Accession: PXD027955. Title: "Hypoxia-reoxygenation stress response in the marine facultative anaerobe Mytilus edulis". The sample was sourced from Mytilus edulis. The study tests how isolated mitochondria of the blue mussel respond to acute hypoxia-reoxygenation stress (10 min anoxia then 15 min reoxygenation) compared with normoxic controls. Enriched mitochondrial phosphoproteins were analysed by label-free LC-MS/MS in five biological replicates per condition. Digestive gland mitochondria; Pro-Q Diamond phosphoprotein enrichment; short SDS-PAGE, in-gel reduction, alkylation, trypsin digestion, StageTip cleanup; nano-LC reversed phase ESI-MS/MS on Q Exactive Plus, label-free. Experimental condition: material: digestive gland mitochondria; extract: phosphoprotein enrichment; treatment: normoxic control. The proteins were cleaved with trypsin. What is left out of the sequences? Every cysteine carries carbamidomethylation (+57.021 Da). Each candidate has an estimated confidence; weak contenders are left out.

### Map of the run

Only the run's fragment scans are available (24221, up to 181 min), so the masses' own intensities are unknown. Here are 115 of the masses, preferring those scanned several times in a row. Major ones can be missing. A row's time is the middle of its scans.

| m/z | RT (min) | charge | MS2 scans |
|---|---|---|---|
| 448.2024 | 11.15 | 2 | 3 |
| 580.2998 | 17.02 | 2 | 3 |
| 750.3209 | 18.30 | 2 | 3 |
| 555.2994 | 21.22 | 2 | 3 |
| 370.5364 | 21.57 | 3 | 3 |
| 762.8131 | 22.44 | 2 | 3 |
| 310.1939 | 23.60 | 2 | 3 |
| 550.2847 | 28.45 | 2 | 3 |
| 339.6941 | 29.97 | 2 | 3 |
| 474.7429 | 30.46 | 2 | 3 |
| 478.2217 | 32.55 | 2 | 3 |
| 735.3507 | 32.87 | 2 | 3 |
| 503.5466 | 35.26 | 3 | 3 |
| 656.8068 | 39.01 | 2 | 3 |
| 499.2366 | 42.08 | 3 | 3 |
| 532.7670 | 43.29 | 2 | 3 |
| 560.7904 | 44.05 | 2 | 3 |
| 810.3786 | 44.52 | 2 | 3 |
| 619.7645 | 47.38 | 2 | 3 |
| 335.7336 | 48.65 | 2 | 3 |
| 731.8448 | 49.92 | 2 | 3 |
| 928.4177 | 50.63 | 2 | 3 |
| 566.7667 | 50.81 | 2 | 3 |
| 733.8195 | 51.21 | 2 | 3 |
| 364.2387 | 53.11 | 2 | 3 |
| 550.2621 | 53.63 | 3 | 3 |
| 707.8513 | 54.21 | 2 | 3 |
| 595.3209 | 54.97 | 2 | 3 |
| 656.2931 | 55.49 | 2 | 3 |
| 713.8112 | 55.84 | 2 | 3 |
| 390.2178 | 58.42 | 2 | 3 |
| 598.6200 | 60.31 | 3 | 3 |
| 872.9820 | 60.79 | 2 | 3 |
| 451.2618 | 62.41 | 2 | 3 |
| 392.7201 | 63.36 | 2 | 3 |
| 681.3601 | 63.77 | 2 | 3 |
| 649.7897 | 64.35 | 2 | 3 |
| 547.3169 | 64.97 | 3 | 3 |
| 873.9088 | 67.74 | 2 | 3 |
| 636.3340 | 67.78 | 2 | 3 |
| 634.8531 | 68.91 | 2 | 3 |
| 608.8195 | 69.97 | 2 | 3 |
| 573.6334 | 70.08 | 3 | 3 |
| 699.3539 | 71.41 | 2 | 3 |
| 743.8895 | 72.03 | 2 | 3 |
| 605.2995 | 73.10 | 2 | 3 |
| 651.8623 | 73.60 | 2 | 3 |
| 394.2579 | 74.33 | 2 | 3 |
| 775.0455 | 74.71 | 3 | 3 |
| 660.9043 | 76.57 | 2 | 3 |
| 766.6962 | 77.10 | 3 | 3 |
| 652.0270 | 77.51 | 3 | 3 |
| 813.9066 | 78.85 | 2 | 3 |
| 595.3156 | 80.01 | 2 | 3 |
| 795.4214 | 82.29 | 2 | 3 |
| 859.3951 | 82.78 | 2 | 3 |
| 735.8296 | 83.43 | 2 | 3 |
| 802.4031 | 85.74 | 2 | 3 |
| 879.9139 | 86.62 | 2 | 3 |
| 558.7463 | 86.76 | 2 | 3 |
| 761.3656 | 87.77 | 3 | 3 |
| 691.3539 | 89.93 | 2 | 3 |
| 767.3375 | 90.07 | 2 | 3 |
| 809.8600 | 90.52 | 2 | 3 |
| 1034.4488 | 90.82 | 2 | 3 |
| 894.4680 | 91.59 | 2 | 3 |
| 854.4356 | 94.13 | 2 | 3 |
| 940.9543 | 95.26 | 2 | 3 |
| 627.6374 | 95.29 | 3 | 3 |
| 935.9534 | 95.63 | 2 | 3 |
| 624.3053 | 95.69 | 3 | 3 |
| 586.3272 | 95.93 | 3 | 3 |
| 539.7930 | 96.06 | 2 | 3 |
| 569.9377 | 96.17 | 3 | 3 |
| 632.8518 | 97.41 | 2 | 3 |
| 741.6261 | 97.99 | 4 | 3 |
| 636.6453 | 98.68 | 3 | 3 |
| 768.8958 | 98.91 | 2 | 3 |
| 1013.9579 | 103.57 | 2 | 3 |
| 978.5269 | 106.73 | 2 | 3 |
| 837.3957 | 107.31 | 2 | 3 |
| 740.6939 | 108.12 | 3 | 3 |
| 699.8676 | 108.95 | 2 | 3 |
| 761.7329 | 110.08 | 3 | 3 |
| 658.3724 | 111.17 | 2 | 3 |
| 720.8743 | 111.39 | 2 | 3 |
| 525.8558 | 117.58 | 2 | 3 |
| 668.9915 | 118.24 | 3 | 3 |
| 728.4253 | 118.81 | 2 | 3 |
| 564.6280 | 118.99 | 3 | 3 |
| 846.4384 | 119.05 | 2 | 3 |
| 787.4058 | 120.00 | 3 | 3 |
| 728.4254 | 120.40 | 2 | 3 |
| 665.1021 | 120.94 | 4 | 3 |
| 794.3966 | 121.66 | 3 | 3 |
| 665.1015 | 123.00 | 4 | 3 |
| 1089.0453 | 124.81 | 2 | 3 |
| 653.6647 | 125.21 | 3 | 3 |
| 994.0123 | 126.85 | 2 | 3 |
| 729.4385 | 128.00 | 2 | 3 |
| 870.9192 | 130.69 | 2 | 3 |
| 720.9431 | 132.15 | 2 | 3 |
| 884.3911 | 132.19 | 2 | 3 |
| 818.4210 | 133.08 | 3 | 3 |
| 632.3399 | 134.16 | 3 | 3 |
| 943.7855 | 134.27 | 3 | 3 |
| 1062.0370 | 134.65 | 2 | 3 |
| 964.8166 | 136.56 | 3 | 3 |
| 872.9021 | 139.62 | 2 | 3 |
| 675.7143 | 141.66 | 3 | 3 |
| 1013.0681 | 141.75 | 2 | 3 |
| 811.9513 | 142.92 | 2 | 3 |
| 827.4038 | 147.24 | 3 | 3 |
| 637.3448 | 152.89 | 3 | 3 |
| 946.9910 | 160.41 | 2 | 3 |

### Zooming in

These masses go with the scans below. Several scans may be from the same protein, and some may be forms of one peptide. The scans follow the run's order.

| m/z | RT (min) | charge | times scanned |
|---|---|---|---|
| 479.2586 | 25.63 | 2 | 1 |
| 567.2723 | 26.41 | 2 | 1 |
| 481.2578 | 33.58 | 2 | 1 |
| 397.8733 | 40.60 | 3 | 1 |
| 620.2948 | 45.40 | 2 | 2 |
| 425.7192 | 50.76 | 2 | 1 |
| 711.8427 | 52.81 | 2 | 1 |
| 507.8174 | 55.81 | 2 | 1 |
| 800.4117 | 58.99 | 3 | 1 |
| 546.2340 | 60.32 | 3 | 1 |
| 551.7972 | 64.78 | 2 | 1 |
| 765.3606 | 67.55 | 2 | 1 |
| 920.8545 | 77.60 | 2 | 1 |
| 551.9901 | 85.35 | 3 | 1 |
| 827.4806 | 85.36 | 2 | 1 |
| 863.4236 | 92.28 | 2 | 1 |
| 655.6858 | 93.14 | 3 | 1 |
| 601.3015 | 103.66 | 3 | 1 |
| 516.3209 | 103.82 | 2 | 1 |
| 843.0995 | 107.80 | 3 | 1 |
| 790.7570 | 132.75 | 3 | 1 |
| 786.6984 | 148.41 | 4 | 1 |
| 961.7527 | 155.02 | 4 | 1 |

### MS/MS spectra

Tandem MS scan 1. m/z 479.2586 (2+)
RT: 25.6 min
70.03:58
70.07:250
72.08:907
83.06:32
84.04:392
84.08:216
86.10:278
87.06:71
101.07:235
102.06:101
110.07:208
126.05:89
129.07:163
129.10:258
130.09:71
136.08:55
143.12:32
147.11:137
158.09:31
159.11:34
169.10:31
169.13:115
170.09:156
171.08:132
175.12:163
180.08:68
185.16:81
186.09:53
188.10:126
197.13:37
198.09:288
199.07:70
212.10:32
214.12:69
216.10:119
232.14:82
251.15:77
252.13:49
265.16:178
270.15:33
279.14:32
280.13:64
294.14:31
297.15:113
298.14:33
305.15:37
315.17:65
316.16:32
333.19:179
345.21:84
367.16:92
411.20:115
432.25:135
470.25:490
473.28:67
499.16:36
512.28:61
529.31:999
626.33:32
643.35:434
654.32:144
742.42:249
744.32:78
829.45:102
Matches:
* QSVNPVTGR: 0.99
Ion assignments: 70.07 (imm. P), 72.08 (imm. V), 84.04 (imm. Q-NH3), 87.06 (imm. N), 101.07 (a1), 158.09 (y1-NH3), 169.13 (PV-CO internal), 175.12 (y1), 188.10 (a2), 197.13 (PV internal), 198.09 (b2-H2O), 199.07 (b2-NH3), 212.10 (NP internal), 214.12 (VN internal), 216.10 (b2), 232.14 (y2), 265.16 (y5++), 297.15 (b3-H2O), 298.14 (b3-NH3), 315.17 (b3), 316.16 (y3-NH3), 333.19 (y3), 411.20 (b4-H2O), 432.25 (y4), 470.25 (p-H2O++), 512.28 (y5-NH3), 529.31 (y5), 626.33 (y6-NH3), 643.35 (y6), 742.42 (y7), 829.45 (y8)

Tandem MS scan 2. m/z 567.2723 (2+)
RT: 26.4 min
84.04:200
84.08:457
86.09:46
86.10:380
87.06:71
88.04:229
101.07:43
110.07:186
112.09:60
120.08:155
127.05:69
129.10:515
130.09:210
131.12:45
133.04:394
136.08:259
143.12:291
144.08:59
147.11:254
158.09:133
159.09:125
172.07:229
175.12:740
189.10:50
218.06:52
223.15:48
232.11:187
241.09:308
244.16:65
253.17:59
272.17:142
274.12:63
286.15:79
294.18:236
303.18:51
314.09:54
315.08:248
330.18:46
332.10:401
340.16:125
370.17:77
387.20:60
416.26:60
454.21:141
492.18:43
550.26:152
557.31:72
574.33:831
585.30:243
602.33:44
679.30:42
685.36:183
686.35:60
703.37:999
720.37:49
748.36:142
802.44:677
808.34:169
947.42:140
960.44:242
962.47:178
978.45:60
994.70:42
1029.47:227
Matches:
* NGCVEGTIQR: 0.99
Ion assignments: 84.04 (imm. E-H2O), 86.10 (imm. L/I), 87.06 (a1), 101.07 (imm. Q), 112.09 (imm. R-NH3), 133.04 (imm. C(cam)), 144.08 (a2), 158.09 (y1-NH3), 172.07 (b2), 175.12 (y1), 218.06 (GC internal), 286.15 (y2-NH3), 303.18 (y2), 314.09 (b3-H2O), 315.08 (b3-NH3), 332.10 (b3), 416.26 (y3), 557.31 (y5-NH3), 574.33 (y5), 685.36 (y6-H2O), 686.35 (y6-NH3), 703.37 (y6), 802.44 (y7), 962.47 (y8)

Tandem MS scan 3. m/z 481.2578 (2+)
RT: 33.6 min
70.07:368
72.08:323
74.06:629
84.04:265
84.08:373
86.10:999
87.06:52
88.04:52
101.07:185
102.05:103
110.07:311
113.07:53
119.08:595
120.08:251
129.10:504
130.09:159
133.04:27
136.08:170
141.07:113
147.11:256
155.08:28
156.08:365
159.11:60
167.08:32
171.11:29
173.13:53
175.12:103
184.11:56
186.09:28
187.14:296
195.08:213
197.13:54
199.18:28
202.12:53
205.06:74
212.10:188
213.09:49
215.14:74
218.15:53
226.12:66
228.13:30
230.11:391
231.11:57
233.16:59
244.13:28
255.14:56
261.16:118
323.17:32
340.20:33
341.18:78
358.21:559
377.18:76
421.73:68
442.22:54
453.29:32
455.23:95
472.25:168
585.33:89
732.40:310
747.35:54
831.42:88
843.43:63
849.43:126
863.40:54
Matches:
* TQFINPNK: 0.99
Ion assignments: 70.07 (imm. P), 74.06 (a1), 84.04 (imm. Q-NH3), 84.08 (imm. K-NH3), 86.10 (imm. L/I), 87.06 (imm. N), 101.07 (imm. Q), 120.08 (imm. F), 129.10 (y1-H2O), 130.09 (y1-NH3), 147.11 (y1), 202.12 (a2), 212.10 (b2-H2O), 213.09 (b2-NH3), 228.13 (IN internal), 230.11 (b2), 244.13 (y2-NH3), 261.16 (y2), 340.20 (y3-H2O), 341.18 (y3-NH3), 358.21 (y3), 377.18 (b3), 455.23 (y4-NH3), 472.25 (y4), 585.33 (y5), 732.40 (y6), 843.43 (y7-NH3)

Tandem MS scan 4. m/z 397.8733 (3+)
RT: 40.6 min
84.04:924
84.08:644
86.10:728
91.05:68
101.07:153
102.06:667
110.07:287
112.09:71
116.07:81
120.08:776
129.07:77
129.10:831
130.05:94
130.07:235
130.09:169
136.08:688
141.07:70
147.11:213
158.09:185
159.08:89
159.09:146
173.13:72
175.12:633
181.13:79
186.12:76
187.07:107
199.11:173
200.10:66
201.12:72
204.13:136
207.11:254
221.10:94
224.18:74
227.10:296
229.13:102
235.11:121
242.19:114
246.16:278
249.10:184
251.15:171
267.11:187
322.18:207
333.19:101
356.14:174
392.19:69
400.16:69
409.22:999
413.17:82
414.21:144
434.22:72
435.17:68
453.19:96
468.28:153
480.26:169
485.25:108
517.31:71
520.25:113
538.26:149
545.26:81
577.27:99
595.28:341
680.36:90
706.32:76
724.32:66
Matches:
* KLPEEGESFR: 0.99
Ion assignments: 84.04 (imm. E-H2O), 84.08 (imm. K-NH3), 86.10 (imm. L/I), 102.06 (imm. E), 112.09 (imm. R-NH3), 120.08 (imm. F), 158.09 (y1-NH3), 175.12 (y1), 224.18 (b2-H2O), 242.19 (b2), 322.18 (y2), 356.14 (PEE internal), 392.19 (b7++), 409.22 (y3), 413.17 (PEEG internal), 468.28 (b4), 520.25 (y4-H2O), 538.26 (y4), 577.27 (y5-H2O), 595.28 (y5), 706.32 (y6-H2O), 724.32 (y6)

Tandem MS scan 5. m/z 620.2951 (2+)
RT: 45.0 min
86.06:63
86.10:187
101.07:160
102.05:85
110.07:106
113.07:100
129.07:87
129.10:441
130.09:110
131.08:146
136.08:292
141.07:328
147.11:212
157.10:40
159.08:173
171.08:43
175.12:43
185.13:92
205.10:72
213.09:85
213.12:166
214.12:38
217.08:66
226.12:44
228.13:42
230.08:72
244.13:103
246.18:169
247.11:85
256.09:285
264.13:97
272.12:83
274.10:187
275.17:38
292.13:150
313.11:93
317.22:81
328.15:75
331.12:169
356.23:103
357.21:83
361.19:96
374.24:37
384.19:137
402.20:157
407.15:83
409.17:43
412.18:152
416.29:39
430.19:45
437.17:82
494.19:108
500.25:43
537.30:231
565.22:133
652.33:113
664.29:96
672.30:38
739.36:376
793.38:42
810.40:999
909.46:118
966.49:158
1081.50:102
Matches:
* GTDGVASDYQVK: 0.99
Ion assignments: 101.07 (imm. Q), 129.10 (y1-H2O), 130.09 (y1-NH3), 131.08 (a2), 136.08 (imm. Y), 141.07 (b2-H2O), 147.11 (y1), 157.10 (GV internal), 159.08 (b2), 217.08 (TD internal), 228.13 (QV internal), 246.18 (y2), 256.09 (b3-H2O), 264.13 (YQ-CO internal), 272.12 (DGV internal), 274.10 (b3), 292.13 (YQ internal), 313.11 (b4-H2O), 331.12 (b4), 356.23 (y3-H2O), 357.21 (y3-NH3), 374.24 (y3), 402.20 (a5), 407.15 (DYQ internal), 412.18 (b5-H2O), 430.19 (b5), 437.17 (ASDY internal), 494.19 (SDYQ internal), 537.30 (y4), 652.33 (y5), 739.36 (y6), 793.38 (y7-NH3), 810.40 (y7), 909.46 (y8), 966.49 (y9), 1081.50 (y10)

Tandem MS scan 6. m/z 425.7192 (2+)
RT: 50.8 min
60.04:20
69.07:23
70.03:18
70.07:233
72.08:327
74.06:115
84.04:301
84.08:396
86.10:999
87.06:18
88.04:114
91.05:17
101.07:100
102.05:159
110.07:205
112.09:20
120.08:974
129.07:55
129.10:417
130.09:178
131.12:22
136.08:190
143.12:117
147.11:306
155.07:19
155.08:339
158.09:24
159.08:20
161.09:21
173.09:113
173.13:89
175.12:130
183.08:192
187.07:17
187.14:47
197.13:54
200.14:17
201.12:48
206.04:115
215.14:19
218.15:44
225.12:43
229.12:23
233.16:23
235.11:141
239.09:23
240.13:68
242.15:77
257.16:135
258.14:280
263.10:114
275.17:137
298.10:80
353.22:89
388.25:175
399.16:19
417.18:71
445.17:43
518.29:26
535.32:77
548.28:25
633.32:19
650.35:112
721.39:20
Matches:
* EADFLQK: 0.99
Ion assignments: 84.04 (imm. E-H2O), 84.08 (imm. K-NH3), 86.10 (imm. L/I), 88.04 (imm. D), 101.07 (imm. Q), 102.05 (a1), 120.08 (imm. F), 129.10 (y1-H2O), 130.09 (y1-NH3), 147.11 (y1), 159.08 (AD-CO internal), 173.09 (a2), 183.08 (b2-H2O), 187.07 (AD internal), 235.11 (DF-CO internal), 242.15 (LQ internal), 257.16 (y2-H2O), 258.14 (y2-NH3), 263.10 (DF internal), 275.17 (y2), 298.10 (b3-H2O), 388.25 (y3), 445.17 (b4-H2O), 518.29 (y4-NH3), 535.32 (y4), 633.32 (y5-NH3), 650.35 (y5), 721.39 (y6)

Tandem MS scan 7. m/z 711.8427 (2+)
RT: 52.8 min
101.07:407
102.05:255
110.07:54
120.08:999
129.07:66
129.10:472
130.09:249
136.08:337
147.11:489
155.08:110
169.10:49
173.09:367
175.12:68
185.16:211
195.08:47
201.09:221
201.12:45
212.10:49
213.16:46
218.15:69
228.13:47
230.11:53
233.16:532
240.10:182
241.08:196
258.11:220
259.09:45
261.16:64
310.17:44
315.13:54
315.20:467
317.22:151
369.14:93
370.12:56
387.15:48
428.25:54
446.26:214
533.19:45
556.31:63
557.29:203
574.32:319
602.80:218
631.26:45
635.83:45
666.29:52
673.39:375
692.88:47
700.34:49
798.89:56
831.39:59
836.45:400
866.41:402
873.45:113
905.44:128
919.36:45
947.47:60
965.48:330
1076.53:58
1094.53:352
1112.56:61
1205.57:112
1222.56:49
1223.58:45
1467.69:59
Matches:
* AEQEEYVQEGIK: 0.99
Ion assignments: 101.07 (imm. Q), 102.05 (imm. E), 129.10 (y1-H2O), 130.09 (y1-NH3), 136.08 (imm. Y), 147.11 (y1), 173.09 (a2), 201.09 (b2), 228.13 (VQ internal), 230.11 (EQ-CO internal), 240.10 (EQ-H2O internal), 241.08 (EE-H2O internal), 258.11 (EQ internal), 259.09 (EE internal), 315.13 (QEG internal), 317.22 (y3), 369.14 (EQE-H2O internal), 387.15 (EQE internal), 428.25 (y4-H2O), 446.26 (y4), 556.31 (y5-H2O), 557.29 (y5-NH3), 574.32 (y5), 602.80 (y10-H2O++), 673.39 (y6), 836.45 (y7), 965.48 (y8), 1076.53 (y9-H2O), 1094.53 (y9), 1205.57 (y10-NH3)

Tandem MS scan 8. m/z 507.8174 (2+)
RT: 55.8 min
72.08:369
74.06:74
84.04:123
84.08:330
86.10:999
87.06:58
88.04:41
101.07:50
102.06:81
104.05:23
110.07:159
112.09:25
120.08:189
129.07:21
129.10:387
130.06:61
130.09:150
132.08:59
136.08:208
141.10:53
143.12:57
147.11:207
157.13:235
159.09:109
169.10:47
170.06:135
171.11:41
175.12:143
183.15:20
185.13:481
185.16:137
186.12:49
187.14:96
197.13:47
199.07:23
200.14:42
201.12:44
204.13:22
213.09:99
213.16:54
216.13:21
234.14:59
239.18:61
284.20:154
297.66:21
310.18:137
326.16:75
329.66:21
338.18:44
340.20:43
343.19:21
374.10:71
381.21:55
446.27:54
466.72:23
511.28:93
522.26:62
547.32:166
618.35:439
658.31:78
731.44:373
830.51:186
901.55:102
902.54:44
Matches:
* IAVIATTVAR: 0.99
Ion assignments: 72.08 (imm. V), 74.06 (imm. T), 86.10 (imm. L/I), 112.09 (imm. R-NH3), 143.12 (AV-CO internal), 157.13 (a2), 171.11 (AV internal), 175.12 (y1), 185.13 (b2), 185.16 (VI-CO internal), 201.12 (TV internal), 213.16 (VI internal), 284.20 (b3), 446.27 (y4), 547.32 (y5), 618.35 (y6), 731.44 (y7), 830.51 (y8), 901.55 (y9)

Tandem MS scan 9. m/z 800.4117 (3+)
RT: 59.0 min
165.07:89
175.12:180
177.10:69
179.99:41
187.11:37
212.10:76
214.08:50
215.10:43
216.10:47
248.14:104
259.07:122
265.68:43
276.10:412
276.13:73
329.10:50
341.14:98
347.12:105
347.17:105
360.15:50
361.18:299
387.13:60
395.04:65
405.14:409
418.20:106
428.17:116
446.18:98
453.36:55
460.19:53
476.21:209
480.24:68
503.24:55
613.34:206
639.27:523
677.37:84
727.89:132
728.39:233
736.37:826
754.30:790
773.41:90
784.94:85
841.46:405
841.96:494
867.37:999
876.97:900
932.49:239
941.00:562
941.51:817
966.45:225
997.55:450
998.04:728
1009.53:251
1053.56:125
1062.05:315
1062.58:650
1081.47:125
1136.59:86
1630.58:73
Matches:
* M[Oxidation]QELQANITTVQAANRPGGQVR with an M+1 precursor: 0.90
Ion assignments: 175.12 (y1), 212.10 (b2-CH4SO), 259.07 (b2-NH3), 276.10 (b2), 341.14 (b3-CH4SO), 387.13 (b3-H2O), 405.14 (b3), 613.34 (y6), 677.37 (y13++), 727.89 (y14++), 728.39 (y14++ isotope), 841.46 (y16++), 841.96 (y16++ isotope), 876.97 (y17++), 932.49 (y18-NH3++), 941.00 (y18++), 997.55 (y19++), 998.04 (y19++ isotope), 1053.56 (y20-NH3++), 1062.05 (y20++), 1136.59 (y11-NH3)

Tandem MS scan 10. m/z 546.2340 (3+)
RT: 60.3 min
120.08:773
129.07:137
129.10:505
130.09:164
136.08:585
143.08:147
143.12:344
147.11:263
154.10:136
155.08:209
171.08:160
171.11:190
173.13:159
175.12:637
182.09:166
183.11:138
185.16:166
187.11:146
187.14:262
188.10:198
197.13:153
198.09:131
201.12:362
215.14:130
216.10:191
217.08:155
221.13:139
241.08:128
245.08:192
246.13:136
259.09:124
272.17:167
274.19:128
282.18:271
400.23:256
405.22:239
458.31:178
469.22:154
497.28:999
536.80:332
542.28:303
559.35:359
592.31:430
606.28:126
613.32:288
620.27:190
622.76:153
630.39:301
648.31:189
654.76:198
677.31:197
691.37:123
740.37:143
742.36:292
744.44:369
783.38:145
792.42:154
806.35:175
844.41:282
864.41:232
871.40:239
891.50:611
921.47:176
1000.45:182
Matches:
* NTLDEEEEAHFM[Oxidation]R: 0.99
Ion assignments: 120.08 (imm. F), 175.12 (y1), 188.10 (a2), 198.09 (b2-H2O), 216.10 (b2), 405.22 (y3-CH4SO), 469.22 (y3), 542.28 (y4-CH4SO), 606.28 (y4), 613.32 (y5-CH4SO), 654.76 (y10++), 677.31 (y5), 742.36 (y6-CH4SO), 806.35 (y6), 871.40 (y7-CH4SO), 1000.45 (y8-CH4SO)

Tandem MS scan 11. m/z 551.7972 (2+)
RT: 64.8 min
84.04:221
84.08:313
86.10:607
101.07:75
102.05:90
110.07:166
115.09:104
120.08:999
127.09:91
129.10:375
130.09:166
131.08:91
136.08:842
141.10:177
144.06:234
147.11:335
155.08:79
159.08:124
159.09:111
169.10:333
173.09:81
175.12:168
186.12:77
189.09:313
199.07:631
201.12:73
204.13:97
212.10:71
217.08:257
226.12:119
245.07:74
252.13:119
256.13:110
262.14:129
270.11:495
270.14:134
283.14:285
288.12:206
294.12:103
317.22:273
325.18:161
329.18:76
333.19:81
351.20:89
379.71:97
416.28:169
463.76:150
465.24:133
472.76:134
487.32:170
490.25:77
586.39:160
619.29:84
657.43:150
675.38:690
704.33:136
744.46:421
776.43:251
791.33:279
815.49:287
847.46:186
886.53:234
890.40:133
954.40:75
Matches:
* TGPATPLNFGK: 0.99
Ion assignments: 84.08 (imm. K-NH3), 86.10 (imm. L/I), 120.08 (imm. F), 129.10 (y1-H2O), 130.09 (y1-NH3), 131.08 (a2), 147.11 (y1), 159.08 (b2), 186.12 (y2-H2O), 204.13 (y2), 226.12 (GPA internal), 252.13 (PAT-H2O internal), 256.13 (b3), 270.14 (PAT internal), 325.18 (PLN internal), 333.19 (y3-H2O), 351.20 (y3), 379.71 (y7-H2O++), 463.76 (y9-H2O++), 465.24 (y4), 472.76 (y9++), 675.38 (y6), 776.43 (y7), 847.46 (y8)

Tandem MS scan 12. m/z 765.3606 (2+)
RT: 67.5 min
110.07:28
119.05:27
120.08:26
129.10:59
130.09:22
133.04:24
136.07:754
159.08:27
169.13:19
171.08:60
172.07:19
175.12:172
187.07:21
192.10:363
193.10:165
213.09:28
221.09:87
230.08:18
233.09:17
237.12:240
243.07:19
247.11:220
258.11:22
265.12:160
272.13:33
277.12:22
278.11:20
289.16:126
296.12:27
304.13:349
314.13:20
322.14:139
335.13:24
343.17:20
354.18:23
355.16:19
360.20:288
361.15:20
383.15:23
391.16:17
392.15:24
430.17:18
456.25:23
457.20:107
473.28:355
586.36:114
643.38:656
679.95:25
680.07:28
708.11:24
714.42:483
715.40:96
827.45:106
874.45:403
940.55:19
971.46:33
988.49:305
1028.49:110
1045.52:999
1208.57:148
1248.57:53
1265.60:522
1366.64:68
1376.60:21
Matches:
* YTGYGNCAGLLANR: 0.99
Ion assignments: 133.04 (imm. C(cam)), 136.07 (imm. Y), 159.08 (TG internal), 172.07 (GN internal), 175.12 (y1), 193.10 (GY-CO internal), 221.09 (GY internal), 237.12 (a2), 247.11 (b2-H2O), 265.12 (b2), 272.13 (y2-NH3), 278.11 (GYG internal), 289.16 (y2), 304.13 (b3-H2O), 322.14 (b3), 335.13 (YGN internal), 343.17 (y3-NH3), 360.20 (y3), 392.15 (GYGN internal), 456.25 (y4-NH3), 473.28 (y4), 586.36 (y5), 643.38 (y6), 714.42 (y7), 874.45 (y8), 971.46 (y9-NH3), 988.49 (y9), 1028.49 (y10-NH3), 1045.52 (y10), 1208.57 (y11), 1248.57 (y12-NH3), 1265.60 (y12), 1366.64 (y13)

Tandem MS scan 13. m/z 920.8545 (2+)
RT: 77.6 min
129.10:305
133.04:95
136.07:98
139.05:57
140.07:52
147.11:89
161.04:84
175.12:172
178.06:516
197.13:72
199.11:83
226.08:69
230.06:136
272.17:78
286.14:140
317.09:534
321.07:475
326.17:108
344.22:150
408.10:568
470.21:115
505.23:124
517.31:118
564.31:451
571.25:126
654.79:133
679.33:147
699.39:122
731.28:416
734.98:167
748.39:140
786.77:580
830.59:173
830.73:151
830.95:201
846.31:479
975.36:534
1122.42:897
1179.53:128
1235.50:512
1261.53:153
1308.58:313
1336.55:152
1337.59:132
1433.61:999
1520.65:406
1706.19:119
Matches:
* CCSPTLFEDCTCYK: 0.99
Ion assignments: 129.10 (y1-H2O), 133.04 (a1), 136.07 (imm. Y), 147.11 (y1), 199.11 (PT internal), 286.14 (SPT internal), 321.07 (b2), 408.10 (b3), 470.21 (y3), 505.23 (LFED internal), 571.25 (y4), 731.28 (y5), 846.31 (y6), 975.36 (y7), 1122.42 (y8), 1235.50 (y9), 1336.55 (y10), 1433.61 (y11), 1520.65 (y12)

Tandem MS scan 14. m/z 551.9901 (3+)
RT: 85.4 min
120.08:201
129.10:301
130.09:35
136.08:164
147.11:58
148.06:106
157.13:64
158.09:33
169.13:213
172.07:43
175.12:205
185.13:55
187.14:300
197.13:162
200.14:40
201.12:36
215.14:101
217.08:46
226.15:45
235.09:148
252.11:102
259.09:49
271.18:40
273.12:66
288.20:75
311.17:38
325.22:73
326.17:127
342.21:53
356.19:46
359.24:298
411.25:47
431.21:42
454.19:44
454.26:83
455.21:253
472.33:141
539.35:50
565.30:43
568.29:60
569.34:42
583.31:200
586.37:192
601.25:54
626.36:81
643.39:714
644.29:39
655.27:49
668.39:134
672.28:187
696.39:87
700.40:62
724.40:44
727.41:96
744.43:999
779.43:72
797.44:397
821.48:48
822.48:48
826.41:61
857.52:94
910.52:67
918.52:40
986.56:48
Matches:
* TLKPVEEITGNIAIR: 0.99
Ion assignments: 157.13 (IA-CO internal), 158.09 (y1-NH3), 172.07 (GN internal), 175.12 (y1), 185.13 (IA internal), 187.14 (a2), 197.13 (b2-H2O), 215.14 (b2), 226.15 (KP internal), 259.09 (EE internal), 271.18 (y2-NH3), 273.12 (TGN internal), 288.20 (y2), 325.22 (b3-H2O), 326.17 (PVE internal), 342.21 (y3-NH3), 356.19 (GNIA internal), 359.24 (y3), 454.26 (KPVE internal), 455.21 (PVEE internal), 472.33 (y4), 539.35 (b5), 568.29 (PVEEI internal), 569.34 (y5-NH3), 583.31 (b11-NH3++), 586.37 (y5), 626.36 (y6-NH3), 643.39 (y6), 668.39 (b6), 727.41 (y7-NH3), 744.43 (y7), 779.43 (b7-H2O), 797.44 (b7), 857.52 (y8), 910.52 (b8), 986.56 (y9)

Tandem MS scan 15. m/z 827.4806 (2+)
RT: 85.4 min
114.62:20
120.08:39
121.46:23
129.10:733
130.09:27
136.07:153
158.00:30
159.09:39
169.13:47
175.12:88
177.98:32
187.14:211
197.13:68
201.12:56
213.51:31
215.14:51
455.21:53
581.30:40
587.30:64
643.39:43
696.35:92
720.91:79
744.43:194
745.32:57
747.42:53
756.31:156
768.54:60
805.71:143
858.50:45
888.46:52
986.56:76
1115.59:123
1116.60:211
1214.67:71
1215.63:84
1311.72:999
The same neutral mass as scan 14, at another charge and at about the same time. Recurring here: that scan's b2, y1, y6, y7 and y9.
Matches:
* TLKPVEEITGNIAIR: 0.99
Ion assignments: 175.12 (y1), 187.14 (a2), 197.13 (b2-H2O), 215.14 (b2), 455.21 (PVEE internal), 643.39 (y6), 744.43 (y7), 986.56 (y9), 1115.59 (y10), 1214.67 (y11), 1311.72 (y12)

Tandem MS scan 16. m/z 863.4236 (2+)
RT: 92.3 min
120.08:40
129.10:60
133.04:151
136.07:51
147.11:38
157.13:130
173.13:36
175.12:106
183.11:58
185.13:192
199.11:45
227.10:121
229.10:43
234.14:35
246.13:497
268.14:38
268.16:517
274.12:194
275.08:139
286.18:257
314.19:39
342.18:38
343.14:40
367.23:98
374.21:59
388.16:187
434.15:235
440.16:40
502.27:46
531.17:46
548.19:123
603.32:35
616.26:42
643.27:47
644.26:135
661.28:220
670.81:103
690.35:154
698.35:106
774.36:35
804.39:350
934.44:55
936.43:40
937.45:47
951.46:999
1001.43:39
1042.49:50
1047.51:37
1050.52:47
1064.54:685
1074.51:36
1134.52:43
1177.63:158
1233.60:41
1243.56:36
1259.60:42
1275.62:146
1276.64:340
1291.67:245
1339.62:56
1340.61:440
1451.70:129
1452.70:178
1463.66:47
Matches:
* CLCNLIFNSTQAQR with an M+1 precursor: 0.90
Ion assignments: 120.08 (imm. F), 133.04 (a1), 175.12 (y1), 246.13 (a2), 274.12 (b2), 275.08 (CN internal), 374.21 (y3), 388.16 (LCN internal), 434.15 (b3), 502.27 (y4), 531.17 (b4-NH3), 548.19 (b4), 603.32 (y5), 643.27 (b5-H2O), 644.26 (b5-NH3), 661.28 (b5), 690.35 (y6), 774.36 (b6), 804.39 (y7), 934.44 (y8-NH3), 951.46 (y8), 1047.51 (y9-NH3), 1064.54 (y9), 1177.63 (y10), 1291.67 (y11), 1451.70 (y12), 1452.70 (y12 isotope)

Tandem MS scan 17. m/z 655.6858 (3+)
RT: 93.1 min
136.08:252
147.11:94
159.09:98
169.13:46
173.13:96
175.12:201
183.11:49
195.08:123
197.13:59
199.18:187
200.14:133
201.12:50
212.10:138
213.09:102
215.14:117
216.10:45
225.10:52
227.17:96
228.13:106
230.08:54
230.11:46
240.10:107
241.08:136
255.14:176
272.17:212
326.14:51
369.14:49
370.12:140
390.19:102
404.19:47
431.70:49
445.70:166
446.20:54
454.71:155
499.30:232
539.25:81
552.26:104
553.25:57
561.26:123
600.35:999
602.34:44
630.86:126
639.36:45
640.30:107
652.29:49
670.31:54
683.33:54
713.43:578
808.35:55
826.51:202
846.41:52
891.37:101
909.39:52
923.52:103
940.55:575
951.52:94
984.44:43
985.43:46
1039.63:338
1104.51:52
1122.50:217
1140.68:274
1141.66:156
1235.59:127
Matches:
* QEELTSHTVNLLTNIPR: 0.99
Ion assignments: 173.13 (TV-CO internal), 175.12 (y1), 183.11 (TV-H2O internal), 197.13 (LT-H2O internal), 199.18 (LL-CO internal), 200.14 (NL-CO internal), 201.12 (TV internal), 215.14 (LT internal), 216.10 (TN internal), 225.10 (SH internal), 227.17 (LL internal), 228.13 (NL internal), 230.11 (a2), 240.10 (b2-H2O), 241.08 (b2-NH3), 255.14 (y2-NH3), 272.17 (y2), 326.14 (TSH internal), 369.14 (b3-H2O), 370.12 (b3-NH3), 404.19 (b7-H2O++), 454.71 (b8-H2O++), 499.30 (y4), 561.26 (b10-H2O++), 600.35 (y5), 630.86 (y11-NH3++), 639.36 (y11++), 670.31 (b6-H2O), 713.43 (y6), 808.35 (b7-NH3), 826.51 (y7), 909.39 (b8-NH3), 923.52 (y8-NH3), 940.55 (y8), 1039.63 (y9), 1122.50 (b10-NH3), 1140.68 (y10), 1235.59 (b11-NH3)

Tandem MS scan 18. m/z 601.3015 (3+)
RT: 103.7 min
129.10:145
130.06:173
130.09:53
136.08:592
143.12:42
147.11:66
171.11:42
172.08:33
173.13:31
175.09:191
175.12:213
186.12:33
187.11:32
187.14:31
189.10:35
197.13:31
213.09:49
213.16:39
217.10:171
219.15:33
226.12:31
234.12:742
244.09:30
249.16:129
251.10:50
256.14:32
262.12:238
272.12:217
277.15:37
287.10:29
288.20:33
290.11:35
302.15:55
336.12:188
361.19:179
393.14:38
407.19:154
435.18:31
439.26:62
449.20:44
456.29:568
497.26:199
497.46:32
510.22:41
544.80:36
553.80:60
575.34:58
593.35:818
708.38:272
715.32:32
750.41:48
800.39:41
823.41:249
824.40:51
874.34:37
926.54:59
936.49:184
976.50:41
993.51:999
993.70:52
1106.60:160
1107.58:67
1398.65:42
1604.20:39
Matches:
* NFVGDYIGLDDHPALR: 0.99
Ion assignments: 136.08 (imm. Y), 143.12 (IG-CO internal), 171.11 (IG internal), 175.12 (y1), 234.12 (a2), 249.16 (YI-CO internal), 262.12 (b2), 272.12 (VGD internal), 277.15 (YI internal), 288.20 (y2), 336.12 (GDY internal), 361.19 (b3), 439.26 (y4-NH3), 449.20 (GDYI internal), 456.29 (y4), 497.26 (y9++), 544.80 (y10-H2O++), 553.80 (y10++), 593.35 (y5), 708.38 (y6), 823.41 (y7), 936.49 (y8), 976.50 (y9-NH3), 993.51 (y9), 1106.60 (y10)

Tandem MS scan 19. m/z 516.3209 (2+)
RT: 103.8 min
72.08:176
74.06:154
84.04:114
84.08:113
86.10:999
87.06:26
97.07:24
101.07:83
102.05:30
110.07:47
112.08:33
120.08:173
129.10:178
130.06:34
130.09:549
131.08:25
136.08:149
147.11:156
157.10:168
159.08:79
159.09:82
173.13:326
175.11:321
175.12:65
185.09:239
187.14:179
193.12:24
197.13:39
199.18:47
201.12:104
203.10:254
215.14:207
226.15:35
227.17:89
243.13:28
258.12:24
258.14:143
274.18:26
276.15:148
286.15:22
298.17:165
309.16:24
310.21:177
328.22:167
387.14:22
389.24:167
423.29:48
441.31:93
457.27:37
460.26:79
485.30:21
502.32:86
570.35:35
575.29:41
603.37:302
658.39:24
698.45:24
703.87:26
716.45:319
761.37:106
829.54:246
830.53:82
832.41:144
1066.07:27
Matches:
* TTLLTLLEK: 0.99
Ion assignments: 74.06 (a1), 84.04 (imm. E-H2O), 84.08 (imm. K-NH3), 86.10 (imm. L/I), 102.05 (imm. E), 129.10 (y1-H2O), 130.09 (y1-NH3), 147.11 (y1), 175.11 (a2), 185.09 (b2-H2O), 187.14 (TL-CO internal), 197.13 (TL-H2O internal), 199.18 (LL-CO internal), 203.10 (b2), 215.14 (TL internal), 227.17 (LL internal), 243.13 (LE internal), 258.14 (y2-H2O), 276.15 (y2), 298.17 (b3-H2O), 310.21 (TLL-H2O internal), 328.22 (TLL internal), 389.24 (y3), 441.31 (LLTL internal), 457.27 (TLLE internal), 502.32 (y4), 603.37 (y5), 698.45 (y6-H2O), 716.45 (y6), 829.54 (y7)

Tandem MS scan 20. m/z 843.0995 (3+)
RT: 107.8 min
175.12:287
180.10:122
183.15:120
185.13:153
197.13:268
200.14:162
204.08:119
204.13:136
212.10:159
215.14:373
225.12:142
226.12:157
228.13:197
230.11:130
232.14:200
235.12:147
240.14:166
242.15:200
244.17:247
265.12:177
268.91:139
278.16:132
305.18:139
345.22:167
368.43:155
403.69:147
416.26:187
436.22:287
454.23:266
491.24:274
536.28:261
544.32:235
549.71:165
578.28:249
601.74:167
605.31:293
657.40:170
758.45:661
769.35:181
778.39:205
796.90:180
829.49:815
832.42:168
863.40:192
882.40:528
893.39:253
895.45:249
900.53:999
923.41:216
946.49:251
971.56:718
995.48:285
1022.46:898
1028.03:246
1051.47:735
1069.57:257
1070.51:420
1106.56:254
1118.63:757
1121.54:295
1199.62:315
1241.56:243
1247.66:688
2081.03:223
Matches:
* ELQTYVTSNDKEFAAATIQAIGR with an M+1 precursor: 0.99
Ion assignments: 175.12 (y1), 185.13 (AI internal), 212.10 (QT-H2O internal), 215.14 (a2), 225.12 (b2-H2O), 230.11 (QT internal), 232.14 (y2), 242.15 (LQ internal), 265.12 (TY internal), 345.22 (y3), 416.26 (y4), 454.23 (b4-H2O), 544.32 (y5), 657.40 (y6), 758.45 (y7), 769.35 (b13-H2O++), 829.49 (y8), 900.53 (y9), 946.49 (y18++), 971.56 (y10), 1028.03 (y19++), 1118.63 (y11), 1247.66 (y12)

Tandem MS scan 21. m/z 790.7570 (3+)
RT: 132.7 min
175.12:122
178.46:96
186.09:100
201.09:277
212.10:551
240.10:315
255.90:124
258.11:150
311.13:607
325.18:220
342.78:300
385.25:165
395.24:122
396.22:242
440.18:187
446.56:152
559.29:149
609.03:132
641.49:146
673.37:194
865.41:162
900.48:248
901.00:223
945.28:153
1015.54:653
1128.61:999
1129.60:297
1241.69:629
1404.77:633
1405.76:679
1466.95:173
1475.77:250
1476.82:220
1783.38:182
Matches:
* EQAEIPNLAYILNIDCKPLR: 0.99
Ion assignments: 175.12 (y1), 201.09 (AE internal), 212.10 (PN internal), 240.10 (b2-H2O), 258.11 (b2), 311.13 (b3-H2O), 325.18 (IPN internal), 385.25 (y3), 396.22 (PNLA internal), 440.18 (b4-H2O), 559.29 (PNLAY internal), 673.37 (y5), 900.48 (y15++), 1015.54 (y8), 1128.61 (y9), 1241.69 (y10), 1404.77 (y11), 1405.76 (y11 isotope), 1475.77 (y12)

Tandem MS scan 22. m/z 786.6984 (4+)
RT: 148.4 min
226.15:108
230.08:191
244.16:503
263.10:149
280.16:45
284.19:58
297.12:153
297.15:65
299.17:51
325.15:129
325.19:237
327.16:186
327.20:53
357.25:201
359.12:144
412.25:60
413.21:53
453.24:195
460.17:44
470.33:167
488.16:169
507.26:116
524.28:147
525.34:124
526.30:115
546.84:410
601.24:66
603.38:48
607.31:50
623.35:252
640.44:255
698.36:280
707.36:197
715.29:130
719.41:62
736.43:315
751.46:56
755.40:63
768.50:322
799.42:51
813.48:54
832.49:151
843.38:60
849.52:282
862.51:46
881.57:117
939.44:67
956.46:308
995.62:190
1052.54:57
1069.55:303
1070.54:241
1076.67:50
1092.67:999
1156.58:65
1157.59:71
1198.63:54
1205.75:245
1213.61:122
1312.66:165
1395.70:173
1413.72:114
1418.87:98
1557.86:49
Matches:
* NDEELNKLLSGVTIAQGGVLPNIQAVLLPK: 0.99
Ion assignments: 226.15 (y2-H2O), 230.08 (b2), 244.16 (y2), 284.19 (AVL internal), 299.17 (QAV internal), 325.19 (LPN internal), 327.20 (GGVL internal), 357.25 (y3), 359.12 (b3), 412.25 (IQAV internal), 453.24 (PNIQ internal), 470.33 (y4), 488.16 (b4), 524.28 (PNIQA internal), 546.84 (y10++), 601.24 (b5), 603.38 (y11++), 607.31 (b11++), 623.35 (PNIQAV internal), 640.44 (y6), 698.36 (b13-H2O++), 707.36 (b13++), 715.29 (b6), 751.46 (y7-NH3), 755.40 (b14-NH3++), 768.50 (y7), 799.42 (b15++), 843.38 (b7), 881.57 (y8), 939.44 (b8-NH3), 956.46 (b8), 995.62 (y9), 1069.55 (b9), 1092.67 (y10), 1156.58 (b10), 1157.59 (b10 isotope), 1205.75 (y11), 1213.61 (b11), 1312.66 (b12), 1395.70 (b13-H2O), 1413.72 (b13), 1418.87 (y14)

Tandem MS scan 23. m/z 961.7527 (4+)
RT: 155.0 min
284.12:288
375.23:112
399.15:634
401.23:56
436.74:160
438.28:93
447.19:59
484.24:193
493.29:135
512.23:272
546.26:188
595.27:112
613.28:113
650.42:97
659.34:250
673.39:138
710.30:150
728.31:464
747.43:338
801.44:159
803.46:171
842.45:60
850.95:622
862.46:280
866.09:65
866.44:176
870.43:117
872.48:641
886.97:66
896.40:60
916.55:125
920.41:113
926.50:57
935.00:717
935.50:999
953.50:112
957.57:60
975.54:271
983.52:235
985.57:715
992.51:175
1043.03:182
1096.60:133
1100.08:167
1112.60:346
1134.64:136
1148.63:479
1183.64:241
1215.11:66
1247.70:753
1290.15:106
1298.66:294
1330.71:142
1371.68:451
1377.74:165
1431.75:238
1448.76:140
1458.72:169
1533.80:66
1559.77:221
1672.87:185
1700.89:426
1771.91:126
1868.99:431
Matches: no reliable match
Seems to contain ions of: KGSITSVQAIYVPADDLTDPAPATTFAHLDATTVLSR (4+), giving 375.23 (y3), 673.39 (b7), 747.43 (y7), 801.44 (b8), 862.46 (y8), 872.48 (b9), 975.54 (y9), 985.57 (b10), 1112.60 (y10), 1148.63 (b11), 1183.64 (y11), 1247.70 (b12), 1330.71 (y12), 1431.75 (y13), 1868.99 (y18)

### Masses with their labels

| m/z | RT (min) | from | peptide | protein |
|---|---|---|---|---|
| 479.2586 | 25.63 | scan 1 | QSVNPVTGR | Synembryn-A (A0A8S3TNJ0) |
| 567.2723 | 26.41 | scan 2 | NGCVEGTIQR | Synembryn-A (A0A8S3TNJ0) |
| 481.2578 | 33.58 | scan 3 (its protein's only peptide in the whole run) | TQFINPNK | AP-3 complex subunit beta (A0A8S3V666) (rests on one peptide) |
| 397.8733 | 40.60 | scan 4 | KLPEEGESFR | Synembryn-A (A0A8S3TNJ0) |
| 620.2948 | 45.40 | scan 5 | GTDGVASDYQVK | Dynactin subunit 1 (A0A8S3PUC1) |
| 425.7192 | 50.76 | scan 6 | EADFLQK | PIP5K (A0A8S3RTT8) |
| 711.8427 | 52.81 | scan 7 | AEQEEYVQEGIK | MYO1 (A0A8S3RKM6) |
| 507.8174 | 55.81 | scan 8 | IAVIATTVAR | Peroxisomal ATPase PEX1 (A0A8S3SNT2) |
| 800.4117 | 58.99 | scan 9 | M[Oxidation]QELQANITTVQAANRPGGQVR with an M+1 precursor | Dynactin subunit 1 (A0A8S3PUC1) |
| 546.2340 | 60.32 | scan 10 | NTLDEEEEAHFM[Oxidation]R | Synembryn-A (A0A8S3TNJ0) |
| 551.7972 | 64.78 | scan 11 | TGPATPLNFGK | Dynactin subunit 1 (A0A8S3PUC1) |
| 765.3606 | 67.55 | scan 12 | YTGYGNCAGLLANR | Synembryn-A (A0A8S3TNJ0) |
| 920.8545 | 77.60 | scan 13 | CCSPTLFEDCTCYK | ANKRD50 (A0A8S3R145) |
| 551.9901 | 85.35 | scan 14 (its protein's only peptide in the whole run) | TLKPVEEITGNIAIR | Large ribosomal subunit protein mL40 (A0A8S3QUU8) (rests on one peptide) |
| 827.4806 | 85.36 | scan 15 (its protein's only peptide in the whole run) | TLKPVEEITGNIAIR | Large ribosomal subunit protein mL40 (A0A8S3QUU8) (rests on one peptide) |
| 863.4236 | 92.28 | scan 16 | CLCNLIFNSTQAQR with an M+1 precursor | Synembryn-A (A0A8S3TNJ0) |
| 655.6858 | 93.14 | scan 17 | QEELTSHTVNLLTNIPR | Synembryn-A (A0A8S3TNJ0) |
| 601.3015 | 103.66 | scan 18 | NFVGDYIGLDDHPALR | MYO1 (A0A8S3RKM6) |
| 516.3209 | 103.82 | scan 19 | TTLLTLLEK | Dynactin subunit 1 (A0A8S3PUC1) |
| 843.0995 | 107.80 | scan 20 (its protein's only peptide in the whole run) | ELQTYVTSNDKEFAAATIQAIGR with an M+1 precursor | AP-3 complex subunit beta (A0A8S3V666) (rests on one peptide) |
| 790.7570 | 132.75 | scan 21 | EQAEIPNLAYILNIDCKPLR | Peroxisomal ATPase PEX1 (A0A8S3SNT2) |
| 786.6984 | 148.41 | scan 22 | NDEELNKLLSGVTIAQGGVLPNIQAVLLPK | Histone H2A (A0A8S3QVL2) |
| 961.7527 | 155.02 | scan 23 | unlabelled | - |

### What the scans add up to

- Scans 1, 2, 4, 10, 12, 16 and 17: 7 peptides of Synembryn-A (MEDL_45768, A0A8S3TNJ0). These scans cover residues 129-142, 147-156, 244-256, 275-291, 381-390, 426-439 and 468-476 of its 549 residues.
- Scans 3 and 20: 2 peptides of AP-3 complex subunit beta (MEDL_63553, A0A8S3V666). These scans cover residues 186-193 and 341-363 of its 1014 residues.
- Scans 5, 9, 11 and 19: 4 peptides of Dynactin subunit 1 (MEDL_2336, A0A8S3PUC1). These scans cover residues 404-415, 863-873, 1249-1257 and 1259-1280 of its 1593 residues.
- Scans 7 and 18: 2 peptides of MYO1 (MEDL_23864, A0A8S3RKM6). These scans cover residues 356-367 and 673-688 of its 1043 residues.
- Scans 8 and 21: 2 peptides of Peroxisomal ATPase PEX1 (MEDL_33243, A0A8S3SNT2). These scans cover residues 669-688 and 761-770 of its 1286 residues.